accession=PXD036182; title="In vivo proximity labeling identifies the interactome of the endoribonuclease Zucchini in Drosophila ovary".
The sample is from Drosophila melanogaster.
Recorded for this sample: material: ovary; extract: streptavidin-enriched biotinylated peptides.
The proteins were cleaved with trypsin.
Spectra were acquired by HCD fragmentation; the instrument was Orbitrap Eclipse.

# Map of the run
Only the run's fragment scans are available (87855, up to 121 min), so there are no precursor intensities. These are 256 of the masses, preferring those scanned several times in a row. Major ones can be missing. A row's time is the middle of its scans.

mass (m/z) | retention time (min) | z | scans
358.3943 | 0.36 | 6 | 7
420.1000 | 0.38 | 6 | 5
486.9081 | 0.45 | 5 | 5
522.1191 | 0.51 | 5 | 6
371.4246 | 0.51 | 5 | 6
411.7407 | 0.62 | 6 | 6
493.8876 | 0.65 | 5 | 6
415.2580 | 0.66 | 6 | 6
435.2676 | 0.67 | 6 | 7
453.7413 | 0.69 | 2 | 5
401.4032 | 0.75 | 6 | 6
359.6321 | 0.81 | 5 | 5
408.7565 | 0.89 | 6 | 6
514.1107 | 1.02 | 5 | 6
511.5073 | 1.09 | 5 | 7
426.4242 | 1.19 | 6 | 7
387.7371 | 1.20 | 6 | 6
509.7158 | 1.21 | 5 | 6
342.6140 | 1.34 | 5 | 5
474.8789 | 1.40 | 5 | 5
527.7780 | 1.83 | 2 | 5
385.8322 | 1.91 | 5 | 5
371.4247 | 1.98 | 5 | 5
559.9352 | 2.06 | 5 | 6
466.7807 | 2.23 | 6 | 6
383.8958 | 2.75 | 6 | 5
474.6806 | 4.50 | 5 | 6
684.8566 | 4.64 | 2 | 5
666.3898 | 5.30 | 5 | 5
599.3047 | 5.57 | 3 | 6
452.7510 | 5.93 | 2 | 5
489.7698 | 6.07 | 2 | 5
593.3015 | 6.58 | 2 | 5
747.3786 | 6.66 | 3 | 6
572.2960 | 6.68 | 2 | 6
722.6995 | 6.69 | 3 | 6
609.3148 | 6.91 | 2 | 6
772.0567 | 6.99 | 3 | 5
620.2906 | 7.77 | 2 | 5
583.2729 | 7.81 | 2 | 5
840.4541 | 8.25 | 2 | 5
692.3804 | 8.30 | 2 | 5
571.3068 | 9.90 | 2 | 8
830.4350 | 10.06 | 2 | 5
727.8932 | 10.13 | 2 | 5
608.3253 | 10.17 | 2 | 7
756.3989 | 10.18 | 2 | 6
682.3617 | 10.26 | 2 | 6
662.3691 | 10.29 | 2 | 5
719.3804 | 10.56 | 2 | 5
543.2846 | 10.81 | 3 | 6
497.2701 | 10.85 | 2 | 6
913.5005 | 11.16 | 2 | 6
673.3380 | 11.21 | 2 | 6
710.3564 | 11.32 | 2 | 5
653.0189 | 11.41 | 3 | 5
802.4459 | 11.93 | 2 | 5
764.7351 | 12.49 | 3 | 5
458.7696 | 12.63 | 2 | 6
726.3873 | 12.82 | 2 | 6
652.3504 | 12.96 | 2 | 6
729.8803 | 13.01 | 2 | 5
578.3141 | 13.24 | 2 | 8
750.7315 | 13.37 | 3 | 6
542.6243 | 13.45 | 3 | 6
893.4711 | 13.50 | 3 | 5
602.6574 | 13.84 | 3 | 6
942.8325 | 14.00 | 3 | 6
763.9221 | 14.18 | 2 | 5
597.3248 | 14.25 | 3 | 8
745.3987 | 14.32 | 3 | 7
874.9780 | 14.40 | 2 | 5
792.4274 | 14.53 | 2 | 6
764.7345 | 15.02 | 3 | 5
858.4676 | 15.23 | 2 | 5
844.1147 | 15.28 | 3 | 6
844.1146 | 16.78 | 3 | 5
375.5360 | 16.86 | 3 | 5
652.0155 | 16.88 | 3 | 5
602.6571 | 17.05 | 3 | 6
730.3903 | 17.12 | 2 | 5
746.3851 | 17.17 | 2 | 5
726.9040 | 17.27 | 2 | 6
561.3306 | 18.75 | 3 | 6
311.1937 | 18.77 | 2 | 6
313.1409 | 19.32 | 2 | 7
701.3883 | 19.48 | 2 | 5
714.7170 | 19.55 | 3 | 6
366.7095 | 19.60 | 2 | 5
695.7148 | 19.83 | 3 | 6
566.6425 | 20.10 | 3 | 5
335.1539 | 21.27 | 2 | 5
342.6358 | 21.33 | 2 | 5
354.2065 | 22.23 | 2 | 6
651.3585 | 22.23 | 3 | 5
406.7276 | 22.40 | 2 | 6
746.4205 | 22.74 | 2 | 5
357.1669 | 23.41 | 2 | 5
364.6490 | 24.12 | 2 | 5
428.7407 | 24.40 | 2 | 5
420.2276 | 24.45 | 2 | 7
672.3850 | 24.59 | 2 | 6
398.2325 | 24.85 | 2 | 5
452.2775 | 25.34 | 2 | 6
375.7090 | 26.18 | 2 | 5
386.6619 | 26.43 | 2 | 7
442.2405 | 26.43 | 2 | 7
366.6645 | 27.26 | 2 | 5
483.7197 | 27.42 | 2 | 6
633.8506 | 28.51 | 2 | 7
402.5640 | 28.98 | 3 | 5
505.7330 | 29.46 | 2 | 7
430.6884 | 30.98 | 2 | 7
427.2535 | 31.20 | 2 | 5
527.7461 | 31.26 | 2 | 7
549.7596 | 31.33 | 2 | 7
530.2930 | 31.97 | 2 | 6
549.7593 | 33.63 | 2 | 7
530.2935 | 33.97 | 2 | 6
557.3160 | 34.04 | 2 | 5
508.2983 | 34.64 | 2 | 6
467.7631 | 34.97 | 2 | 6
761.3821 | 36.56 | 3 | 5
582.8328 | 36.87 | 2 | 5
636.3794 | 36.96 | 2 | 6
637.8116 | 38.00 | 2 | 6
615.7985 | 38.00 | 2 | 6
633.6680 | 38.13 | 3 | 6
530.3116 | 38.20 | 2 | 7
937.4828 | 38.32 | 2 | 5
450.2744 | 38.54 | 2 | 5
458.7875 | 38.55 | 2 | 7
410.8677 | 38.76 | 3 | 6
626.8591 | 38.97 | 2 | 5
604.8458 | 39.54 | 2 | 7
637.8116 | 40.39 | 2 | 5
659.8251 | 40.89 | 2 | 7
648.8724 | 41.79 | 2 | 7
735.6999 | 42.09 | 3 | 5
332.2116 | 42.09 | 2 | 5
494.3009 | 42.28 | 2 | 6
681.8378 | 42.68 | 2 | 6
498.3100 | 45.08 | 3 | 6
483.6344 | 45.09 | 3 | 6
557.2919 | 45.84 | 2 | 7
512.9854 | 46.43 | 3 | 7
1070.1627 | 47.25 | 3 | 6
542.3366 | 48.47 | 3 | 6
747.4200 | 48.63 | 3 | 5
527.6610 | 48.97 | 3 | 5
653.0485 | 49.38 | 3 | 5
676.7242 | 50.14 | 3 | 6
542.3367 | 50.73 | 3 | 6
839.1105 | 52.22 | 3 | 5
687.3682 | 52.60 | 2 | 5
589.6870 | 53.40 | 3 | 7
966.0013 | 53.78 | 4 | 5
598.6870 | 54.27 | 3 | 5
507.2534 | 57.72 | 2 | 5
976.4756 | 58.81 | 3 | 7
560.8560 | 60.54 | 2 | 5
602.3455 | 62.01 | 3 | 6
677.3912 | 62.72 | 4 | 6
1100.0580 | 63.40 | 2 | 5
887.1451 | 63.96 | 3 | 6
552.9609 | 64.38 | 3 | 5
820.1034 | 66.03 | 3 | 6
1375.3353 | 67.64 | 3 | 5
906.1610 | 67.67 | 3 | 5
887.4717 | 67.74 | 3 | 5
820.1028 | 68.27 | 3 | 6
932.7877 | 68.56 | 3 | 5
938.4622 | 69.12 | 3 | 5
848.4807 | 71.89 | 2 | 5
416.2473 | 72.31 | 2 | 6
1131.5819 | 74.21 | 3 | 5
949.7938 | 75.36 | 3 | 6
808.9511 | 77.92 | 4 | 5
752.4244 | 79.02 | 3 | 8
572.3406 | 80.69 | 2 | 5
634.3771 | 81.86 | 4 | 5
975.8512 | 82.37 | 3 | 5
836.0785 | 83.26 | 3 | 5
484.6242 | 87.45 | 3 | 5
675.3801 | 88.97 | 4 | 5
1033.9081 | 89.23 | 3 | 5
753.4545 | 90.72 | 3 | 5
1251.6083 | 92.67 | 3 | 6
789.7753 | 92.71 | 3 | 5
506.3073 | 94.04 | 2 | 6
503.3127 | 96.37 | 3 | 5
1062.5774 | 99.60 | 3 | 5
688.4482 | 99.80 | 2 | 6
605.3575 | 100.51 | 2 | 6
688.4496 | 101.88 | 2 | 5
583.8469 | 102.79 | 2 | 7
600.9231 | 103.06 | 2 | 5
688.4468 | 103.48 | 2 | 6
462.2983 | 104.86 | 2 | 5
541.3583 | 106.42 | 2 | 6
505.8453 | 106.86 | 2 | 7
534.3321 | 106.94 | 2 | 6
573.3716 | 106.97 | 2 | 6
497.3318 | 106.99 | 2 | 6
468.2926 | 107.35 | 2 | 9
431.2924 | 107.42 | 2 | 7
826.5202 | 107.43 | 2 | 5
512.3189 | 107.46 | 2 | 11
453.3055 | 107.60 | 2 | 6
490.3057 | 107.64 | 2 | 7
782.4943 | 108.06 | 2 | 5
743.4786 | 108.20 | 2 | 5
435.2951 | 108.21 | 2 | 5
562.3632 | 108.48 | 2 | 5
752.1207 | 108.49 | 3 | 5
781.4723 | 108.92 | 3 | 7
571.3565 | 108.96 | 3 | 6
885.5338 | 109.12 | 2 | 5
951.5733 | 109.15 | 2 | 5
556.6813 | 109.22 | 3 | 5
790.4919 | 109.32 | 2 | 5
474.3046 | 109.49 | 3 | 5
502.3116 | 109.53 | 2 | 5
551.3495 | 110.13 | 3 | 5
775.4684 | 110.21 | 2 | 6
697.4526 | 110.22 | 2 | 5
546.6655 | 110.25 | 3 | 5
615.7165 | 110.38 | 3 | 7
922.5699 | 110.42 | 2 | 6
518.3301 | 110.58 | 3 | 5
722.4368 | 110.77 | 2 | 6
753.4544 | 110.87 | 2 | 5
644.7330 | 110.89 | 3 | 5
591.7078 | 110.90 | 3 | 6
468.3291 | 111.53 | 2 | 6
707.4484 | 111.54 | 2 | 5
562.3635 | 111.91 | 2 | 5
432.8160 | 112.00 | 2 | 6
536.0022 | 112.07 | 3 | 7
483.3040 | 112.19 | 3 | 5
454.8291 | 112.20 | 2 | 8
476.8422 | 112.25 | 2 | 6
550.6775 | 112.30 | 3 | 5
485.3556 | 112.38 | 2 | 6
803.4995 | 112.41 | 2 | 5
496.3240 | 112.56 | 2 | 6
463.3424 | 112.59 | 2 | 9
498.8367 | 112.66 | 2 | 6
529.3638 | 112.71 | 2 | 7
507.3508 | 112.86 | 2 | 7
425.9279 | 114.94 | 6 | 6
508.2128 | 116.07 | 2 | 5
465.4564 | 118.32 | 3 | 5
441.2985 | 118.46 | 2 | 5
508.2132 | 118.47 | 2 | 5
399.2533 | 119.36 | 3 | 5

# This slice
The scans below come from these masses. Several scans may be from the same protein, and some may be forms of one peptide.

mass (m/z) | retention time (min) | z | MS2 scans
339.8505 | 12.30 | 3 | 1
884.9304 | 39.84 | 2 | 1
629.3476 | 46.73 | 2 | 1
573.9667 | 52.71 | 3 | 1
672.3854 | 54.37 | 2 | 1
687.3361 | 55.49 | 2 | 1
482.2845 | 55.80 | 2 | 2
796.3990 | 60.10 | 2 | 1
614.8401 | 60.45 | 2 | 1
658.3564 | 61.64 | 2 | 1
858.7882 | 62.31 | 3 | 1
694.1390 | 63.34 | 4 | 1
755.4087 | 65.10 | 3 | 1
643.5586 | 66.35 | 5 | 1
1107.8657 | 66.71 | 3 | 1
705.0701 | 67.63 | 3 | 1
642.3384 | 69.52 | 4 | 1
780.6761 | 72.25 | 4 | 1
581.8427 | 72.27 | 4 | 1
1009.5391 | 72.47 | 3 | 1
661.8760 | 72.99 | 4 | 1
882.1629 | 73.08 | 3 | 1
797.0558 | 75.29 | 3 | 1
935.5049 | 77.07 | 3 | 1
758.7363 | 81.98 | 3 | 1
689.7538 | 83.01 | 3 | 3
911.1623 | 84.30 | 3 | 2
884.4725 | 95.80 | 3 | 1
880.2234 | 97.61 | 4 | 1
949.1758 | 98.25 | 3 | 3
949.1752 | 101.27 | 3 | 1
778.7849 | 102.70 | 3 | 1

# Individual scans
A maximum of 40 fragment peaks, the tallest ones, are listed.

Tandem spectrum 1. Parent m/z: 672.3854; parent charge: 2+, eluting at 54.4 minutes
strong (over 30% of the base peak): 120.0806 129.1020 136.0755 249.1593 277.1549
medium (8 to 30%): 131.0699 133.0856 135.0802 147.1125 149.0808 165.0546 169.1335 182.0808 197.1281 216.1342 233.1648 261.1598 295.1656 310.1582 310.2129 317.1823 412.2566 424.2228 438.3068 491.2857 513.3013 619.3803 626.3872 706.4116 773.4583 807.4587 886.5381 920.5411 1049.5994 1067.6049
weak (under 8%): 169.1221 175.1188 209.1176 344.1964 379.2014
Labelled peaks:
ion	m/z
imm. F	120.08
imm. Y	136.08
int(PV-CO)	169.13
y1	182.08
int(PV)	197.13
int(SK)	216.13
int(LF-CO)	233.16
a2	249.16
int(LF)	261.16
b2	277.15
y2	295.17
int(PVI)	310.21
int(TSK)	317.18
int(SKPV)	412.26
b3	424.22
int(KPVI)	438.31
y4	491.29
y5	619.38
y6	706.41
y7	807.46
y8	920.54
b9	1049.60
y9	1067.60
Proposed peptide: YLFLTSKPVIY
Estimated confidence: 99%
Also possible: none

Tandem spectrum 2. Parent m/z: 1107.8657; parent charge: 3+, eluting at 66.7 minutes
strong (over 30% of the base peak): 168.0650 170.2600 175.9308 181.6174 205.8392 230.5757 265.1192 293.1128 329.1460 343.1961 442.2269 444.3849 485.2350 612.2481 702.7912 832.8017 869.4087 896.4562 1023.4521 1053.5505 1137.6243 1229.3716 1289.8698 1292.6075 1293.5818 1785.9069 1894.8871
Labelled peaks: no assignments
Proposed peptide: no peptide assigned

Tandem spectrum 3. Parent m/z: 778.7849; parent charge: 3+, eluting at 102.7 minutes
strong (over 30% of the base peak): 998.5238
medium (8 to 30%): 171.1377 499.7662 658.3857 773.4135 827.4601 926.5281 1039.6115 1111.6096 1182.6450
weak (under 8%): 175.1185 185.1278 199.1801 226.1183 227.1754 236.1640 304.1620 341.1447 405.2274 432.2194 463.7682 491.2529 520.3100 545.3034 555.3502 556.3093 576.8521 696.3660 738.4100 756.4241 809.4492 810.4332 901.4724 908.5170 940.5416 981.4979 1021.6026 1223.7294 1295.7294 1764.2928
Labelled peaks:
ion	m/z
y1	175.12
int(IA)	185.13
int(LL-CO)	199.18
int(PQ)	226.12
int(LL)	227.18
y2	304.16
int(PQD)	341.14
y3	432.22
y8-NH3²⁺	491.25
y8²⁺	499.77
y4	545.30
b6	556.31
y5	658.39
b8-H2O	738.41
b8	756.42
y6	773.41
b9-H2O	809.45
b9-NH3	810.43
b9	827.46
y7	901.47
b10-H2O	908.52
b10	926.53
y8-NH3	981.50
y8	998.52
b11-H2O	1021.60
b11	1039.61
y9	1111.61
y10	1182.65
b13	1223.73
y11	1295.73
Proposed peptide: VAGTNLLSAVLIALPQDLLQER
Estimated confidence: 99%
Also possible: none

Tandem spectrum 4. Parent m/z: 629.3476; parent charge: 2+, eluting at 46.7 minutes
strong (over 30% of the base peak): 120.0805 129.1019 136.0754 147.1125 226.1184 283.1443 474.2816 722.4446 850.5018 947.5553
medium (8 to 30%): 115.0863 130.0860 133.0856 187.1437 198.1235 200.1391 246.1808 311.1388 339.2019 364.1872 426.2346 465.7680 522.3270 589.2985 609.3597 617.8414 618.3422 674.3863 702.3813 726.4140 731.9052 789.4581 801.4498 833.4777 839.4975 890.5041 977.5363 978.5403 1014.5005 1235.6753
Labelled peaks:
ion	m/z
imm. F	120.08
y1-H2O	129.10
y1-NH3	130.09
imm. Y	136.08
y1	147.11
int(PQ-CO)	198.12
int(PQ)	226.12
y2	246.18
a2	283.14
b2	311.14
int(PQL)	339.20
int(LSY)	364.19
int(PQLS)	426.23
y8-NH3²⁺	465.77
y8²⁺	474.28
y4	522.33
int(PQLSY)	589.30
y5	609.36
int(PQLSYL)	702.38
y6	722.44
y7-NH3	833.48
y7	850.50
y8	947.56
Proposed peptide: FYPQLSYLVK
Estimated confidence: 99%
Also possible: none
Apparently also in the isolation window: LQKNEILLVNIGSLSTGGRISATK [z=4] - b6 726.41, y8 789.46, b7 839.50, y9 890.50, y10 977.54

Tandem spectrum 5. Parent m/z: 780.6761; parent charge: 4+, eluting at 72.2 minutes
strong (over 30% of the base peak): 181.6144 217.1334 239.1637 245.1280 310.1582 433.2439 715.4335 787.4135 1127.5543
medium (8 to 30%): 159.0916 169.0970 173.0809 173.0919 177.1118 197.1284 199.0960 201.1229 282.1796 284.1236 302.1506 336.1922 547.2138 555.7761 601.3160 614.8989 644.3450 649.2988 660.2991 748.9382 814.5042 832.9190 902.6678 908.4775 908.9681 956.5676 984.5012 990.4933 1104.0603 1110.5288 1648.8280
Labelled peaks:
ion	m/z
y7	715.43
y8	814.50
b16²⁺	908.97
b17²⁺	990.49
b19²⁺	1104.06
b14	1648.83
Proposed peptide: FDYLVEYHKPASVVPAYLNVVDIAGLVK
Estimated confidence: 60%
Also possible: another sequence or form (40%)

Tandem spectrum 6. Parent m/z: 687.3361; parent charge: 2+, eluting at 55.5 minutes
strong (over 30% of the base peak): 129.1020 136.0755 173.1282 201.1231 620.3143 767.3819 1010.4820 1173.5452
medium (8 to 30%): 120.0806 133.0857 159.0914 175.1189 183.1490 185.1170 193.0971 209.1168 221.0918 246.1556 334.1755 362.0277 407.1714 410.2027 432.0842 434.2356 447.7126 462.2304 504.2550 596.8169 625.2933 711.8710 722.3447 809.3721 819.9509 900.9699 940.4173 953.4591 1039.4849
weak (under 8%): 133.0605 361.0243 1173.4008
Labelled peaks:
ion	m/z
imm. F	120.08
imm. Y	136.08
imm. W	159.09
a2	173.13
y1	175.12
int(YG-CO)	193.10
b2	201.12
int(YG)	221.09
int(YGW)	407.17
y4	434.24
y5	620.31
y6	767.38
y7	953.46
y8	1010.48
y9	1173.55
Proposed peptide: TVYGWFWSATR
Estimated confidence: 99%
Also possible: none

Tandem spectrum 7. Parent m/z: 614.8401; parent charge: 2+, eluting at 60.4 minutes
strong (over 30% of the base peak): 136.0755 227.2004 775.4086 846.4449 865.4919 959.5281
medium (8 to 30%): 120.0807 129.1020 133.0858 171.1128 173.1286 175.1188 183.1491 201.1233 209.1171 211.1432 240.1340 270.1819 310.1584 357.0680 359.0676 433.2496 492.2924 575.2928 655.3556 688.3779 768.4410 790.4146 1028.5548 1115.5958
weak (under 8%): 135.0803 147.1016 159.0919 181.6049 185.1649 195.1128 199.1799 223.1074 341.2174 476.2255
Labelled peaks:
ion	m/z
imm. F	120.08
imm. Y	136.08
int(GL)	171.11
a2	173.13
y1	175.12
int(PL-CO)	183.15
b2	201.12
int(PL)	211.14
y7²⁺	433.25
y4	492.29
y5	655.36
y6	768.44
y7	865.49
y8	1028.55
y9	1115.60
Proposed peptide: ISYPLYGLFR
Estimated confidence: 99%
Also possible: none

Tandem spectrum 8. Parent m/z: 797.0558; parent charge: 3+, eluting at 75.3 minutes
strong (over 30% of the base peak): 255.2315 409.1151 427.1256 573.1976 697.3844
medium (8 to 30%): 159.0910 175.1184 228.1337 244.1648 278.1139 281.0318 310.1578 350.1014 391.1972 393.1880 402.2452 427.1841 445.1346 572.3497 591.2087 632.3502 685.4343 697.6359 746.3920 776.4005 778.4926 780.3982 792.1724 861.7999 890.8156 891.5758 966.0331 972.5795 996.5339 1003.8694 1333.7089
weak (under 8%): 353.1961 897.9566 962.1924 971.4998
Labelled peaks:
ion	m/z
y1	175.12
y6	632.35
y7	746.39
y16²⁺	897.96
y9	996.53
Proposed peptide: GEFNFGLFFGNYHLNPGFGVR
Estimated confidence: 90%
Also possible: none

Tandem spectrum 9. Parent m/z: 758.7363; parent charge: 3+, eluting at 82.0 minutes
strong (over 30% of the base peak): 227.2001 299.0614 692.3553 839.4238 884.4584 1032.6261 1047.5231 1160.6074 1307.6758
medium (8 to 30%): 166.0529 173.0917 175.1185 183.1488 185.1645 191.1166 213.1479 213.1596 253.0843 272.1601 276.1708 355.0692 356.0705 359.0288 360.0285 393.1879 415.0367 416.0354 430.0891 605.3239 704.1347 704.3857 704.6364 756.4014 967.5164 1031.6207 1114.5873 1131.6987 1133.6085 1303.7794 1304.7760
Labelled peaks:
ion	m/z
y1	175.12
int(FK)	276.17
y5	605.32
y6	692.36
b6	756.40
y7	839.42
b7	884.46
y8	967.52
b8	1047.52
y9	1114.59
b9	1160.61
b10	1307.68
Proposed peptide: [Gln->pyro-Glu]-QLFRLDQYLFKFSTSIER
Estimated confidence: 99%
Also possible: none

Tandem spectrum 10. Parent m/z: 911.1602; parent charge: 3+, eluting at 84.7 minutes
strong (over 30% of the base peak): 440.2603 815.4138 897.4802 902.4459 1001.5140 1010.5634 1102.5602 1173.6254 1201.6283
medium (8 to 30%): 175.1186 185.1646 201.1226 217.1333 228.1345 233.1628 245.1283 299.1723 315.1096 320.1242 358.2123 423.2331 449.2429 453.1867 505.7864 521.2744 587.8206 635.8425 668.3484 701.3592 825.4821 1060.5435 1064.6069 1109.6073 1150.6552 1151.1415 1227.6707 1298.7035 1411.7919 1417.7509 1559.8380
Labelled peaks:
ion	m/z
y1	175.12
int(VT)	201.12
int(PF-CO)	217.13
int(PF)	245.13
int(PFL)	358.21
y4-NH3	423.23
y4	440.26
int(IYPF)	521.27
y6	668.35
b6	701.36
y7	815.41
b8	897.48
y8	902.45
y9	1001.51
b9	1010.56
y10	1102.56
b10	1173.63
y11	1201.63
b12	1417.75
Proposed peptide: LPTQFNPVIYPFLVTVSFNNPPAR
Estimated confidence: 98%
Also possible: none

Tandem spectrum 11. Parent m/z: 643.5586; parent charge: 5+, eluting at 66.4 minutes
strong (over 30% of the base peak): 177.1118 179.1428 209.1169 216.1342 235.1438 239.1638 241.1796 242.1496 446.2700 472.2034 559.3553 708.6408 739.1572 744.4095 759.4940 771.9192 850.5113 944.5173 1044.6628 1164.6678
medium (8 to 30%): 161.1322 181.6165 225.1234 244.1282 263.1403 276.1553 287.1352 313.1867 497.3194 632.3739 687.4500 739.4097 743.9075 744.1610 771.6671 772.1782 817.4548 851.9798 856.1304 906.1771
Labelled peaks:
ion	m/z
b2-NH3	225.12
b2	242.15
b3	313.19
y4	446.27
y5	559.36
y11²⁺	632.37
y6	687.45
y7	850.51
y14²⁺	851.98
y10	1164.67
Proposed peptide: LQAADASSEQRIKIYYIVSQVYKLSALR
Estimated confidence: 90%
Also possible: none

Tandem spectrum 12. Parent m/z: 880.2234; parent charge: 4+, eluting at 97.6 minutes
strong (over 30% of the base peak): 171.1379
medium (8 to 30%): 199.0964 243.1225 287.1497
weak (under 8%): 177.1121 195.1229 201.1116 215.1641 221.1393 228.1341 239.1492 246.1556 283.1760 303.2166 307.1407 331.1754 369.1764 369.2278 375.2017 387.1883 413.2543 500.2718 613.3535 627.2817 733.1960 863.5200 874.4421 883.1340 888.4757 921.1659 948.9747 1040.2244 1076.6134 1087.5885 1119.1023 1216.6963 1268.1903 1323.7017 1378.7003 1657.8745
Labelled peaks:
ion	m/z
y2	246.16
y3	375.20
b6-NH3	627.28
y15-NH3²⁺	874.44
y24³⁺	921.17
y10	1087.59
Proposed peptide: VGIMNELVQGIQVIKMYAWEKPFQAVVAEAR
Estimated confidence: 60%
Also possible: another sequence or form (40%)

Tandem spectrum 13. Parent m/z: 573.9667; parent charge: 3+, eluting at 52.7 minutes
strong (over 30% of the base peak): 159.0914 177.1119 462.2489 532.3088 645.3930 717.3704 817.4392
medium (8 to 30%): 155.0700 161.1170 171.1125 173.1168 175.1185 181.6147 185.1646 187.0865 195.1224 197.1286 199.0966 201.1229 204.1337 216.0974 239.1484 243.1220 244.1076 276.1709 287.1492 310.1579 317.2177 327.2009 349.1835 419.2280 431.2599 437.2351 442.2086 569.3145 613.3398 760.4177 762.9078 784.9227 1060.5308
Labelled peaks:
ion	m/z
imm. W	159.09
int(LG)	171.11
y2	204.13
int(TN)	216.10
int(GW)	244.11
b2	276.17
y3	317.22
y4	431.26
int(WPTG)	442.21
b3	462.25
y5	532.31
y6	645.39
b6	717.37
y7	760.42
y8	817.44
y10	1060.53
Proposed peptide: KFWPTGWGDLTNLGK
Estimated confidence: 99%
Also possible: none

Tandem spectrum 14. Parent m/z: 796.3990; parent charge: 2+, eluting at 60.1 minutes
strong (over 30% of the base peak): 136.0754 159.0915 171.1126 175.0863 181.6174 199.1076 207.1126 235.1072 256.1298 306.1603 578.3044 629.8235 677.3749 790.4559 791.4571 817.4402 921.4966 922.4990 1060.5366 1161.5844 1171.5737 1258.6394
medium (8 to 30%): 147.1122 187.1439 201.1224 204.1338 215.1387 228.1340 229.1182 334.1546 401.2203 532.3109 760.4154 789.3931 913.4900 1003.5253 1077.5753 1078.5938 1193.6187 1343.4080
Against scan 13, the neutral mass is about 128.09 Da lighter. Recurring here: scan 13's y2, y5, y7, y8 and y10. Shifted by that mass: scan 13's b3 to 334.15 (b2 here).
Labelled peaks:
ion	m/z
y1	147.11
imm. W	159.09
y2	204.13
int(PTG)	256.13
a2	306.16
b2	334.15
y5	532.31
y12²⁺	629.82
y7	760.42
y8	817.44
y9	1003.53
y10	1060.54
y11	1161.58
y12	1258.64
Proposed peptide: FWPTGWGDLTNLGK
Estimated confidence: 99%
Also possible: none
Apparently also in the isolation window: SFYDGVMLVGAFAGR [z=2] - b2 235.11, y6 578.30, y7 677.37, y8 790.46, y9 921.50

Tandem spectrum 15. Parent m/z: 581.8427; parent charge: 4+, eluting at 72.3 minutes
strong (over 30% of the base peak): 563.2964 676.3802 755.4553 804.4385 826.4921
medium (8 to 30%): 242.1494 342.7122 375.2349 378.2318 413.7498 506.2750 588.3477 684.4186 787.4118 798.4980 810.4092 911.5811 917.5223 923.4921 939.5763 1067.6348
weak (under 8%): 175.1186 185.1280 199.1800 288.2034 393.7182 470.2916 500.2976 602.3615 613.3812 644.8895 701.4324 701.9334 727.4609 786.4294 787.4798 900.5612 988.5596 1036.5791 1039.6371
Labelled peaks:
ion	m/z
y1	175.12
y10²⁺	588.35
y5	602.36
y11²⁺	644.89
y12²⁺	701.43
y12²⁺+i	701.93
y7	787.48
b9	810.41
y8	900.56
b10	923.49
b11	1036.58
Proposed peptide: GVNGPKADAIIIFQLGKILNSR
Estimated confidence: 90%
Also possible: none
Apparently also in the isolation window: RPFVIAAALQLGMSLR [z=3] - y2 288.20, y3 375.23, b4 500.30, y4 506.28, y5 563.30, b5 613.38, y6 676.38, b6 684.42, b7 755.46, y7 804.44, b8 826.49, y8 917.52, b9 939.58, y9 988.56, b10 1067.63

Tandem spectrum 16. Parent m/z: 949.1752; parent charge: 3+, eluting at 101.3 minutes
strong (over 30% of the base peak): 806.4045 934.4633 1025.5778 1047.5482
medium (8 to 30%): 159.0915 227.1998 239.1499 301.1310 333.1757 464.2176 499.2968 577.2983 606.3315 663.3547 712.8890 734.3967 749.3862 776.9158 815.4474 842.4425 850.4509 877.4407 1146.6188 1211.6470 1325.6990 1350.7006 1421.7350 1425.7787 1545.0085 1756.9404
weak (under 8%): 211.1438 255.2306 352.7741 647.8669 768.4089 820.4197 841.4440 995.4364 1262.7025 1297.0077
Labelled peaks:
ion	m/z
imm. W	159.09
int(PI)	211.14
b2-NH3	239.15
int(WN)	301.13
y3	333.18
y4	464.22
y5	577.30
b10²⁺	606.33
b11²⁺	663.35
b12²⁺	712.89
y7	749.39
b14-NH3²⁺	768.41
b14²⁺	776.92
y8	806.40
b7	815.45
b15-H2O²⁺	841.44
b15²⁺	850.45
y9	877.44
y10	934.46
b9	1025.58
y11	1047.55
y12	1146.62
b10	1211.65
b11	1325.70
y14	1350.70
y15	1421.74
Proposed peptide: VRPTIM[Oxidation]TPIWNVAGFVLGAGTALMGEK
Estimated confidence: 99%
Also possible: none

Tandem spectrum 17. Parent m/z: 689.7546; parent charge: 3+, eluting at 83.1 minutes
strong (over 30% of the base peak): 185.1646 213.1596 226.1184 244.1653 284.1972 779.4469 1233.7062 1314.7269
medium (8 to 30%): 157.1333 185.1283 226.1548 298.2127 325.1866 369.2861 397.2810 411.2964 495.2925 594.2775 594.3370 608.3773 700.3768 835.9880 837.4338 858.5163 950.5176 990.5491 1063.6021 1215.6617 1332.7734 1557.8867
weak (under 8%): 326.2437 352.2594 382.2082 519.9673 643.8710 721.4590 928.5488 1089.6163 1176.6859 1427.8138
Labelled peaks:
ion	m/z
int(LA-CO)	157.13
int(LA)	185.13
a2	185.16
b2	213.16
int(PQ)	226.12
y2-H2O	226.15
y2	244.17
b3	284.20
int(LAL)	298.21
int(PQV)	325.19
a4	369.29
int(PQVG)	382.21
b4	397.28
int(LALL)	411.30
int(PQVGI)	495.29
int(PQVGIL)	608.38
y6	700.38
y14²⁺	779.45
y15²⁺	835.99
y7	837.43
y8	950.52
y9	1063.60
y10	1176.69
y11	1233.71
y12	1332.77
y14	1557.89
Proposed peptide: VLALLPQVGILLHGNWVPK
Estimated confidence: 99%
Also possible: none

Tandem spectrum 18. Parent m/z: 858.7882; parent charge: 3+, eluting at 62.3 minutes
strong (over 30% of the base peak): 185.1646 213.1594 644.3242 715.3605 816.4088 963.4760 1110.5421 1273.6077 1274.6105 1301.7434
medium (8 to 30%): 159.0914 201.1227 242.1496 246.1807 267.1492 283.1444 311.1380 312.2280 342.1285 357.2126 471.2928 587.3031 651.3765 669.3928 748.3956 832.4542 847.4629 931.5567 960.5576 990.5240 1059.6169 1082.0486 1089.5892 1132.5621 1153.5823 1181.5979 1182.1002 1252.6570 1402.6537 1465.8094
Labelled peaks:
ion	m/z
a2	185.16
int(VT)	201.12
b2	213.16
int(LQ)	242.15
y2	246.18
int(YF-CO)	283.14
int(YF)	311.14
b3	312.23
int(PDE)	342.13
y3-H2O	357.21
y5	587.30
y6	644.32
b12²⁺	651.38
y7	715.36
y8	816.41
b9	931.56
y9	963.48
b10	1059.62
y10	1110.54
y21²⁺	1181.60
y21²⁺+i	1182.10
y11	1273.61
y11+i	1274.61
b12	1301.74
y12	1402.65
Proposed peptide: IVVTGYKGLQLEYFFTAGPDEVK
Estimated confidence: 99%
Also possible: none

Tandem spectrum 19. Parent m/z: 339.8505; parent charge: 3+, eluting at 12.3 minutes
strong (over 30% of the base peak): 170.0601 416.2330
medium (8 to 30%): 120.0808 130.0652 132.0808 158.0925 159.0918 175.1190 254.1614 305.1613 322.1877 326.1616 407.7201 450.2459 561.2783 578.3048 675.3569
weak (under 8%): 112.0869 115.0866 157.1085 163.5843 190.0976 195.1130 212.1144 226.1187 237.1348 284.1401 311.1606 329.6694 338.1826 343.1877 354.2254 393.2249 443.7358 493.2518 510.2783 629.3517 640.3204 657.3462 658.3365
Labelled peaks:
ion	m/z
imm. R-NH3	112.09
imm. F	120.08
y1-H2O	157.11
y1-NH3	158.09
imm. W	159.09
b2-NH3²⁺	163.58
y1	175.12
int(PQ)	226.12
int(RP)	254.16
y2-NH3	305.16
y2	322.19
b2-NH3	326.16
y6-NH3²⁺	329.67
y6²⁺	338.18
b2	343.19
y3	393.22
y7-NH3²⁺	407.72
y7²⁺	416.23
y4	450.25
y5-NH3	561.28
y5	578.30
y6-NH3	658.34
y6	675.36
Proposed peptide: WRPQGAFR
Estimated confidence: 99%
Also possible: none

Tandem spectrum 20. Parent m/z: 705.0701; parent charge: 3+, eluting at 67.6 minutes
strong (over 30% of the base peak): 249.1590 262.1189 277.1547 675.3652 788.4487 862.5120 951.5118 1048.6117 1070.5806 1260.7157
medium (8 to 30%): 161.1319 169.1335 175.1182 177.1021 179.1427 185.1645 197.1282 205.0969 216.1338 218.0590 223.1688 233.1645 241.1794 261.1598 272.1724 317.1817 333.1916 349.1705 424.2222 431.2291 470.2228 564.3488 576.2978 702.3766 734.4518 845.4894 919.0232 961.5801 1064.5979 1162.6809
Relative to scan 1, this peptide measures about 769.43 Da heavier. Recurring here: scan 1's b2 and b3. Moved by the same mass: that scan's y1 to 951.51 (y8 here), y2 to 1064.60 (y9 here), y4 to 1260.72 (y11 here).
Labelled peaks:
ion	m/z
int(PV-CO)	169.13
int(PV)	197.13
int(SK)	216.13
int(LF-CO)	233.16
a2	249.16
int(LF)	261.16
b2	277.15
int(TSK)	317.18
y3	349.17
b3	424.22
y5	576.30
y6	675.37
y7	788.45
y15²⁺	845.49
y16²⁺	919.02
y8	951.51
y9	1064.60
b10	1162.68
y11	1260.72
Proposed peptide: YLFLTSKPVIYLVNLSDK
Estimated confidence: 99%
Also possible: none
Apparently also in the isolation window: GFGVSVQGIIIYR [z=2] - y1 175.12, b2 205.10, b3 262.12, y4 564.35, y6 734.45, y7 862.51, y8 961.58, y9 1048.61

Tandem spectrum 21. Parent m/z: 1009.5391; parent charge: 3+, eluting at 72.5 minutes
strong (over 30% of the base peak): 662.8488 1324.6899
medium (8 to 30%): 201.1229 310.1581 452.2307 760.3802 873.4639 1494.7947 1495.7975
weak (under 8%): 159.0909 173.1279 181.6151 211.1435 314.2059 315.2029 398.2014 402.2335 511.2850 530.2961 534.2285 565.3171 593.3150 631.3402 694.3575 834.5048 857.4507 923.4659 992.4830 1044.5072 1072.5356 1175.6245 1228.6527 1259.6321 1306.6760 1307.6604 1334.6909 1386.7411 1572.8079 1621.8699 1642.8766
Labelled peaks:
ion	m/z
a2	173.13
b2	201.12
int(PL)	211.14
b3	314.21
y3	315.20
y4	402.23
int(PK[Biotin])	452.23
b6-H2O	511.29
y5	530.30
int(IPK[Biotin])	565.32
y6	631.34
y10²⁺	662.85
int(PK[Biotin]IE)	694.36
y7	760.38
b9-H2O	834.50
y8	873.46
int(PK[Biotin]IETQ)	923.47
y10-H2O	1306.68
y10-NH3	1307.66
y10	1324.69
y12	1494.79
y12+i	1495.80
b17-NH3	1572.81
Proposed peptide: SIIGGTPLLFGGSNAFGIPK[Biotin]IETQSPAK
Estimated confidence: 40%
Also possible: another sequence or form (60%)

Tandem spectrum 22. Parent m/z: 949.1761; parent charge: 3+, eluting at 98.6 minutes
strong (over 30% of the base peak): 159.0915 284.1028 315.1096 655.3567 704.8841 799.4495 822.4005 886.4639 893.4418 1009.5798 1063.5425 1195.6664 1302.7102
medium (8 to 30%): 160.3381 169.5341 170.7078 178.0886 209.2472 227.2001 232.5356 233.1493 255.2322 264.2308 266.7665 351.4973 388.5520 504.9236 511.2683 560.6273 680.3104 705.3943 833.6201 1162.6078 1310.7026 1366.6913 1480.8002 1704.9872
Labelled peaks:
ion	m/z
imm. W	159.09
int(PIWN)	511.27
b11²⁺	655.36
b12²⁺	704.88
b7	799.45
y8	822.40
y10-CH4SO	886.46
y9	893.44
b9	1009.58
y11	1063.54
y12	1162.61
b10	1195.67
y14-CH4SO	1302.71
y14	1366.69
Proposed peptide: VRPTIMTPIWNVAGFVLGAGTALM[Oxidation]GEK
Estimated confidence: 90%
Also possible: none

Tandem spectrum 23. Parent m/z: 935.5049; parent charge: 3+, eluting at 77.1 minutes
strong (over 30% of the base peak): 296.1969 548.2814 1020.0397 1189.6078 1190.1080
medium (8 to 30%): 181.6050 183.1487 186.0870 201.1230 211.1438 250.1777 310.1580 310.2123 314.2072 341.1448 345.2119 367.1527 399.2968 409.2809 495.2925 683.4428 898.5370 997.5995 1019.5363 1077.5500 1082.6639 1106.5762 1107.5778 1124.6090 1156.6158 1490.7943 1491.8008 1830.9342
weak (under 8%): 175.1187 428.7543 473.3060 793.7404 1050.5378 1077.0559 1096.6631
Labelled peaks:
ion	m/z
y1	175.12
b2	201.12
b3-H2O	296.20
int(PVL)	310.21
b3	314.21
int(PQD)	341.14
b4-H2O	409.28
y4	548.28
y17²⁺	1019.54
y17²⁺+i	1020.04
y18²⁺	1077.06
y18²⁺+i	1077.55
y20²⁺	1189.61
y20²⁺+i	1190.11
Proposed peptide: ISIIPQDPVLFSATIRYNLDPFER
Estimated confidence: 90%
Also possible: none

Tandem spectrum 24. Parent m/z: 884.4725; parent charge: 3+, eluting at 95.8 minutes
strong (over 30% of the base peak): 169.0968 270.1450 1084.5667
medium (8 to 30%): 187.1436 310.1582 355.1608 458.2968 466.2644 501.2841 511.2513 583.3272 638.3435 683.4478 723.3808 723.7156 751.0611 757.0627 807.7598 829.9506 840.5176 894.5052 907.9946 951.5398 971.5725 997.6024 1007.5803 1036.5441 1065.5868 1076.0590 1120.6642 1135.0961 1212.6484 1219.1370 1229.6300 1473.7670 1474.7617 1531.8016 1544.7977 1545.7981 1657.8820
Labelled peaks:
ion	m/z
a2	187.14
int(TPA)	270.15
int(PGAE)	355.16
b5-H2O	466.26
y2	501.28
int(PGAEGV)	511.25
b7	638.34
y6	951.54
y7	1065.59
b21²⁺	1076.06
y18²⁺	1084.57
y19²⁺	1135.10
y8	1212.65
y21²⁺	1219.14
y10	1473.77
y10+i	1474.76
y11	1544.80
y11+i	1545.80
y12	1657.88
Proposed peptide: LTPATPGAEGVLANFFNSLLHK[Biotin]K
Estimated confidence: 90%
Also possible: none

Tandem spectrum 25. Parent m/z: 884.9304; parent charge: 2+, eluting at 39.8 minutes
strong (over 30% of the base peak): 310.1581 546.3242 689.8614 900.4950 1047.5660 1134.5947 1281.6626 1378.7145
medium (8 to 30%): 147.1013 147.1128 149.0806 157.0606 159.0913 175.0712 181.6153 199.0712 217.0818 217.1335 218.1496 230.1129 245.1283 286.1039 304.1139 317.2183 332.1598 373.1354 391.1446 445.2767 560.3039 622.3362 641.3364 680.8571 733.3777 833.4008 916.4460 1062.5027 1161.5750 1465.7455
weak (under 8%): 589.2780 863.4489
Labelled peaks:
ion	m/z
y1	147.11
b2-H2O	157.06
b2	175.07
int(SE-H2O)	199.07
int(SE)	217.08
int(PF-CO)	217.13
y2	218.15
int(TQ)	230.11
int(PF)	245.13
b3-H2O	286.10
b3	304.11
y3	317.22
int(SPF)	332.16
b4-H2O	373.14
b4	391.14
y4	445.28
y5	546.32
int(SFK[Biotin])	589.28
y9²⁺	641.34
y10-H2O²⁺	680.86
y10²⁺	689.86
y11²⁺	733.38
int(PFSFK[Biotin])	833.40
y6	900.50
y7	1047.57
y8	1134.59
y9	1281.66
y10	1378.71
y11	1465.75
Proposed peptide: SSESPFSFK[Biotin]TQVAK
Estimated confidence: 90%
Also possible: none

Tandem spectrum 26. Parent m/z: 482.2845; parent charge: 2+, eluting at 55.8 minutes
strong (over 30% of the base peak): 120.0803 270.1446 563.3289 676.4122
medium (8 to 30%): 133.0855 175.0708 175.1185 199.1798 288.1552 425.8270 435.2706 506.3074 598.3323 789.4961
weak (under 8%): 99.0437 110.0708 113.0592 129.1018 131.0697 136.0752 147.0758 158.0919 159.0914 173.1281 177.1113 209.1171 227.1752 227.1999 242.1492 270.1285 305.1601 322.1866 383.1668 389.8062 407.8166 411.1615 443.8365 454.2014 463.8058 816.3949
Labelled peaks:
ion	m/z
imm. F	120.08
a2	147.08
y1-NH3	158.09
b2	175.07
y1	175.12
int(LI-CO)	199.18
int(LI)	227.18
int(IGA)	242.15
b3-H2O	270.14
b3	288.16
y2-NH3	305.16
y2	322.19
y3	435.27
y4	506.31
y5	563.33
y6	676.41
y7	789.50
Proposed peptide: SSLIGALFR
Estimated confidence: 99%
Also possible: none

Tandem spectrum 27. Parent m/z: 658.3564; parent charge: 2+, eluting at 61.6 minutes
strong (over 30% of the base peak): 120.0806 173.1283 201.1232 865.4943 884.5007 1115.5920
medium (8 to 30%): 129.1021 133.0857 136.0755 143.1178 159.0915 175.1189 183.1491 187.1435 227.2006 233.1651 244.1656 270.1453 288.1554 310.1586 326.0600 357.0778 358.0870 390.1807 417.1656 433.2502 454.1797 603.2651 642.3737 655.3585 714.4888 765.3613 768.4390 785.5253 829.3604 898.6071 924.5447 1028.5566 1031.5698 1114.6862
Compared with scan 7, the neutral mass is about 87.03 Da heavier. Shared peaks include that scan's y1, y5, y6, y7, y7²⁺, y8 and y9. Moved by the same mass: scan 7's b2 to 288.16 (b3 here).
Labelled peaks:
ion	m/z
imm. F	120.08
imm. Y	136.08
a2	173.13
y1	175.12
b2	201.12
b3-H2O	270.15
b3	288.16
y7²⁺	433.25
y5	655.36
y6	768.44
y7	865.49
y8	1028.56
y9	1115.59
Proposed peptide: SISYPLYGLFR
Estimated confidence: 99%
Also possible: none
Apparently also in the isolation window: FLRPQLEFIFEVC[Carbamidomethyl]M[Oxidation]K [z=3] - y3 454.18, b5 642.37, y6 829.36, b7 884.50, b8 1031.57

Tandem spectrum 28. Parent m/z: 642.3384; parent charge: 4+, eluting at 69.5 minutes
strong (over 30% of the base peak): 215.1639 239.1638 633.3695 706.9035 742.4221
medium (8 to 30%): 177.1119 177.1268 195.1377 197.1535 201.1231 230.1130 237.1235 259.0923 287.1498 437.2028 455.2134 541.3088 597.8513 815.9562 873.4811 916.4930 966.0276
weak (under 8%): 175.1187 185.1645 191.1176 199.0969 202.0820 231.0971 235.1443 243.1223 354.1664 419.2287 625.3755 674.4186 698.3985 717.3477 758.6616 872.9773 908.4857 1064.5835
Labelled peaks:
ion	m/z
y1	175.12
int(IS)	201.12
int(SN)	202.08
a2	231.10
b2	259.09
b3-H2O	354.17
int(FAIS)	419.23
b4-H2O	455.21
y9²⁺	541.31
y10²⁺	597.85
y11²⁺	633.37
y12²⁺	706.90
b6-H2O	717.35
y13²⁺	742.42
y14²⁺	815.96
y15²⁺	872.98
y15²⁺+i	873.48
y16²⁺	916.49
y17²⁺	966.03
y9-NH3	1064.58
Proposed peptide: EELTYVSNFAFAISSYTRKLAR
Estimated confidence: 99%
Also possible: none

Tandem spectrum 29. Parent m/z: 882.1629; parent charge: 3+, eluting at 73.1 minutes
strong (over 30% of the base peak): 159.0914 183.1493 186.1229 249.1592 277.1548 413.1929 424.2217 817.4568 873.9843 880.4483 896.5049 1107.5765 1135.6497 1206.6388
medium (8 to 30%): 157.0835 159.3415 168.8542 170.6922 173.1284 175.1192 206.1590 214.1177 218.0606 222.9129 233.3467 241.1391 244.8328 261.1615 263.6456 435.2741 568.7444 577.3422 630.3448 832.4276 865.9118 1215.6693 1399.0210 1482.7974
Relative to scan 20, this peptide measures about 531.28 Da heavier. Shared peaks include that scan's b2 and b3. Moved by the same mass: that scan's y3 to 880.45 (y7 here), y5 to 1107.58 (y9 here), y6 to 1206.64 (y10 here), y8 to 1482.80 (y12 here).
Labelled peaks:
ion	m/z
y1	175.12
a2	249.16
b2	277.15
b3	424.22
y3	435.27
b14-H2O²⁺	817.46
y7	880.45
y15²⁺	896.50
y9	1107.58
y10	1206.64
y12	1482.80
Proposed peptide: YLFLTSKPVIYLVNLSDKDFIR
Estimated confidence: 90%
Also possible: none

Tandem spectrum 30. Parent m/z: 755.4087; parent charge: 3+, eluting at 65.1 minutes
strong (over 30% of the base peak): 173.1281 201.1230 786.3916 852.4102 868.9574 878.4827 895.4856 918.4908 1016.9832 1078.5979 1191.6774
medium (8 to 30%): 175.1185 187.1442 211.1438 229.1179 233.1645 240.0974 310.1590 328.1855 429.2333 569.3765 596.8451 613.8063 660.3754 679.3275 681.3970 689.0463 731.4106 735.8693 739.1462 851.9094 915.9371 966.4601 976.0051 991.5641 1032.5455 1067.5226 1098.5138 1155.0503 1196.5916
Labelled peaks:
ion	m/z
a2	173.13
y1	175.12
b2	201.12
int(LD)	229.12
int(VLD)	328.19
b4	429.23
y7	660.38
y14²⁺	681.40
y8	731.41
y18²⁺	868.96
y9	878.48
y19²⁺	918.49
y20²⁺	976.01
y10	991.56
y21²⁺	1032.55
y11	1078.60
y12	1191.68
Proposed peptide: TVLDVGC[Carbamidomethyl]GTGILSIFASKAGAAR
Estimated confidence: 99%
Also possible: none

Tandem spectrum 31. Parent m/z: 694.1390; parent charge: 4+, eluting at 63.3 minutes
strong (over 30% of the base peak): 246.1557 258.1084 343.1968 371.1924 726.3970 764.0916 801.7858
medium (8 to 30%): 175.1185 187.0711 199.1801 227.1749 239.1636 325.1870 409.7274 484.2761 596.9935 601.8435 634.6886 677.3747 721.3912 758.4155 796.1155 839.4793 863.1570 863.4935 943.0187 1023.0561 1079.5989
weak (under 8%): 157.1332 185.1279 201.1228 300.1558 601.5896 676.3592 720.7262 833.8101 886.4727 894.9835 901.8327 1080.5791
Labelled peaks:
ion	m/z
int(AI-CO)	157.13
y1	175.12
int(AI)	185.13
b2	187.07
int(II-CO)	199.18
int(SL)	201.12
int(II)	227.17
y2	246.16
b3	258.11
int(DAI)	300.16
a4	343.20
b4	371.19
y7²⁺	409.73
b5	484.28
y16³⁺	596.99
y17³⁺	634.69
y18³⁺	677.37
y19³⁺	726.40
y20³⁺	764.09
y21³⁺	801.79
y22³⁺	839.48
y23³⁺	863.16
y23³⁺+i	863.49
y16-NH3²⁺	886.47
y16²⁺	894.98
y17-NH3²⁺	943.02
y19-NH3²⁺	1080.58
Proposed peptide: ADAIIIFQLGKILNSRSDRSSLEAR
Estimated confidence: 90%
Also possible: none

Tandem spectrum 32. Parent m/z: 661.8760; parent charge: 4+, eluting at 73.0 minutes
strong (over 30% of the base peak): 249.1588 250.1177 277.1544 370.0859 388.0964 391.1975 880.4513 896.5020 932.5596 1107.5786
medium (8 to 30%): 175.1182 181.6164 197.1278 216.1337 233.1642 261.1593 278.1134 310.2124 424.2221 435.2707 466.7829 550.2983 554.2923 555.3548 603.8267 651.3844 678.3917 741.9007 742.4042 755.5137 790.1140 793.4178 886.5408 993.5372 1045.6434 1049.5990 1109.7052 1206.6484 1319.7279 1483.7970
The same neutral mass as scan 29, in a different charge state and at about the same time. The peaks in common include scan 29's b2, b3, y1, y3, y7, y9, y10 and y15²⁺.
Labelled peaks:
ion	m/z
y1	175.12
int(PV)	197.13
int(SK)	216.13
int(LF-CO)	233.16
a2	249.16
int(LF)	261.16
b2	277.15
int(PVI)	310.21
int(KDF)	391.20
b3	424.22
y3	435.27
y4	550.30
y9²⁺	554.29
y10²⁺	603.83
y5	678.39
y12²⁺	741.90
y12²⁺+i	742.40
y20³⁺	790.11
y6	793.42
y7	880.45
y15²⁺	896.50
y8	993.54
b9	1049.60
y9	1107.58
y10	1206.65
y11	1319.73
Proposed peptide: YLFLTSKPVIYLVNLSDKDFIR
Estimated confidence: 99%
Also possible: none

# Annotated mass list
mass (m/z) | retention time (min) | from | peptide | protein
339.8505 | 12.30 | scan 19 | WRPQGAFR | Nup358
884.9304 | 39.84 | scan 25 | SSESPFSFK[Biotin]TQVAK | Nup358
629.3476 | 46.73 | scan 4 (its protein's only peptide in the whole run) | FYPQLSYLVK | Amun (rests on one peptide)
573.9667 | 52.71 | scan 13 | KFWPTGWGDLTNLGK | Acph-1
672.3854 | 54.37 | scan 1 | YLFLTSKPVIY | CG1354
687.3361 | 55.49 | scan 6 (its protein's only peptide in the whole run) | TVYGWFWSATR | slf (rests on one peptide)
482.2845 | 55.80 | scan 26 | SSLIGALFR | RE51716p (A8WHL5)
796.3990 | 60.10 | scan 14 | FWPTGWGDLTNLGK | Acph-1
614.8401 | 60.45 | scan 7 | ISYPLYGLFR | IntS3
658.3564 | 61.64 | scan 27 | SISYPLYGLFR | IntS3
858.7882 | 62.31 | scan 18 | IVVTGYKGLQLEYFFTAGPDEVK | CG1354
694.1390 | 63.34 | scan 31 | ADAIIIFQLGKILNSRSDRSSLEAR | Nup358
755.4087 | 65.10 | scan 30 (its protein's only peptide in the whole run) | TVLDVGC[Carbamidomethyl]GTGILSIFASKAGAAR | Art3 (rests on one peptide)
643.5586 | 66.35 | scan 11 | LQAADASSEQRIKIYYIVSQVYKLSALR | Mms19
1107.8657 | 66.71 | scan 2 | unassigned | -
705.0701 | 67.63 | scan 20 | YLFLTSKPVIYLVNLSDK | CG1354
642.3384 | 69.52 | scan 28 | EELTYVSNFAFAISSYTRKLAR | Acph-1
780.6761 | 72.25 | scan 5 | FDYLVEYHKPASVVPAYLNVVDIAGLVK (uncertain) | CG1354, if the peptide is right
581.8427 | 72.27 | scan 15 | GVNGPKADAIIIFQLGKILNSR | Nup358
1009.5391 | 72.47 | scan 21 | SIIGGTPLLFGGSNAFGIPK[Biotin]IETQSPAK (only a guess) | Nup358, if the peptide is right
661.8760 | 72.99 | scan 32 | YLFLTSKPVIYLVNLSDKDFIR | CG1354
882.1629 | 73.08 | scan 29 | YLFLTSKPVIYLVNLSDKDFIR | CG1354
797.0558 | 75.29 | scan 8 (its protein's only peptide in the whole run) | GEFNFGLFFGNYHLNPGFGVR | LD47387p (Q960K3) (rests on one peptide)
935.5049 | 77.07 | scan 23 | ISIIPQDPVLFSATIRYNLDPFER | RE51716p (A8WHL5)
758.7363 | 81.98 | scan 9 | [Gln->pyro-Glu]-QLFRLDQYLFKFSTSIER | Nup358
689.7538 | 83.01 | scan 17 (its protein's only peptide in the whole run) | VLALLPQVGILLHGNWVPK | Sin-RC (rests on one peptide)
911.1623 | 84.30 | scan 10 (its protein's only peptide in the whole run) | LPTQFNPVIYPFLVTVSFNNPPAR | ssp3 (rests on one peptide)
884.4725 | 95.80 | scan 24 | LTPATPGAEGVLANFFNSLLHK[Biotin]K | Dlic
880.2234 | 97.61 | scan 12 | VGIMNELVQGIQVIKMYAWEKPFQAVVAEAR (uncertain) | RE51716p (A8WHL5), if the peptide is right
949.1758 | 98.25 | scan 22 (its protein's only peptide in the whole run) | VRPTIMTPIWNVAGFVLGAGTALM[Oxidation]GEK | Coq7 (rests on one peptide)
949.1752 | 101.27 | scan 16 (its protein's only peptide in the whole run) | VRPTIM[Oxidation]TPIWNVAGFVLGAGTALMGEK | Coq7 (rests on one peptide)
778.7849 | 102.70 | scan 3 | VAGTNLLSAVLIALPQDLLQER | Mms19

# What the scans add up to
- Scans 1, 18, 20, 29 and 32: 4 peptides of Obg-like ATPase 1 (CG1354, Q8SWU7). These scans cover residues 215-236 and 293-315 of its 397 residues. Scan 5 may belong here too.
- Scans 3 and 11: 2 peptides of MMS19 nucleotide excision repair protein (Mms19, Q95U54). These scans cover residues 57-78 and 384-411 of its 959 residues.
- Scans 7 and 27: 2 peptides of Integrator complex subunit 3 (IntS3, Q7PLS8). These scans cover residues 656-666 of its 1068 residues.
- Scans 9, 15, 19, 25 and 31: 5 peptides of E3 SUMO-protein ligase RanBP2 (Nup358, A0A0B4K7J2). These scans cover residues 269-286, 370-377, 633-663 and 1256-1269 of its 2718 residues. Scan 21 may belong here too.
- Scans 13, 14 and 28: 3 peptides of acid phosphatase (Acph-1, Q8I0P9). These scans cover residues 92-106 and 263-284 of its 455 residues.
- Scans 23 and 26: 2 peptides of RE51716p (CG5789, A8WHL5). These scans cover residues 1178-1186 and 1213-1236 of its 1402 residues. Scan 12 may belong here too.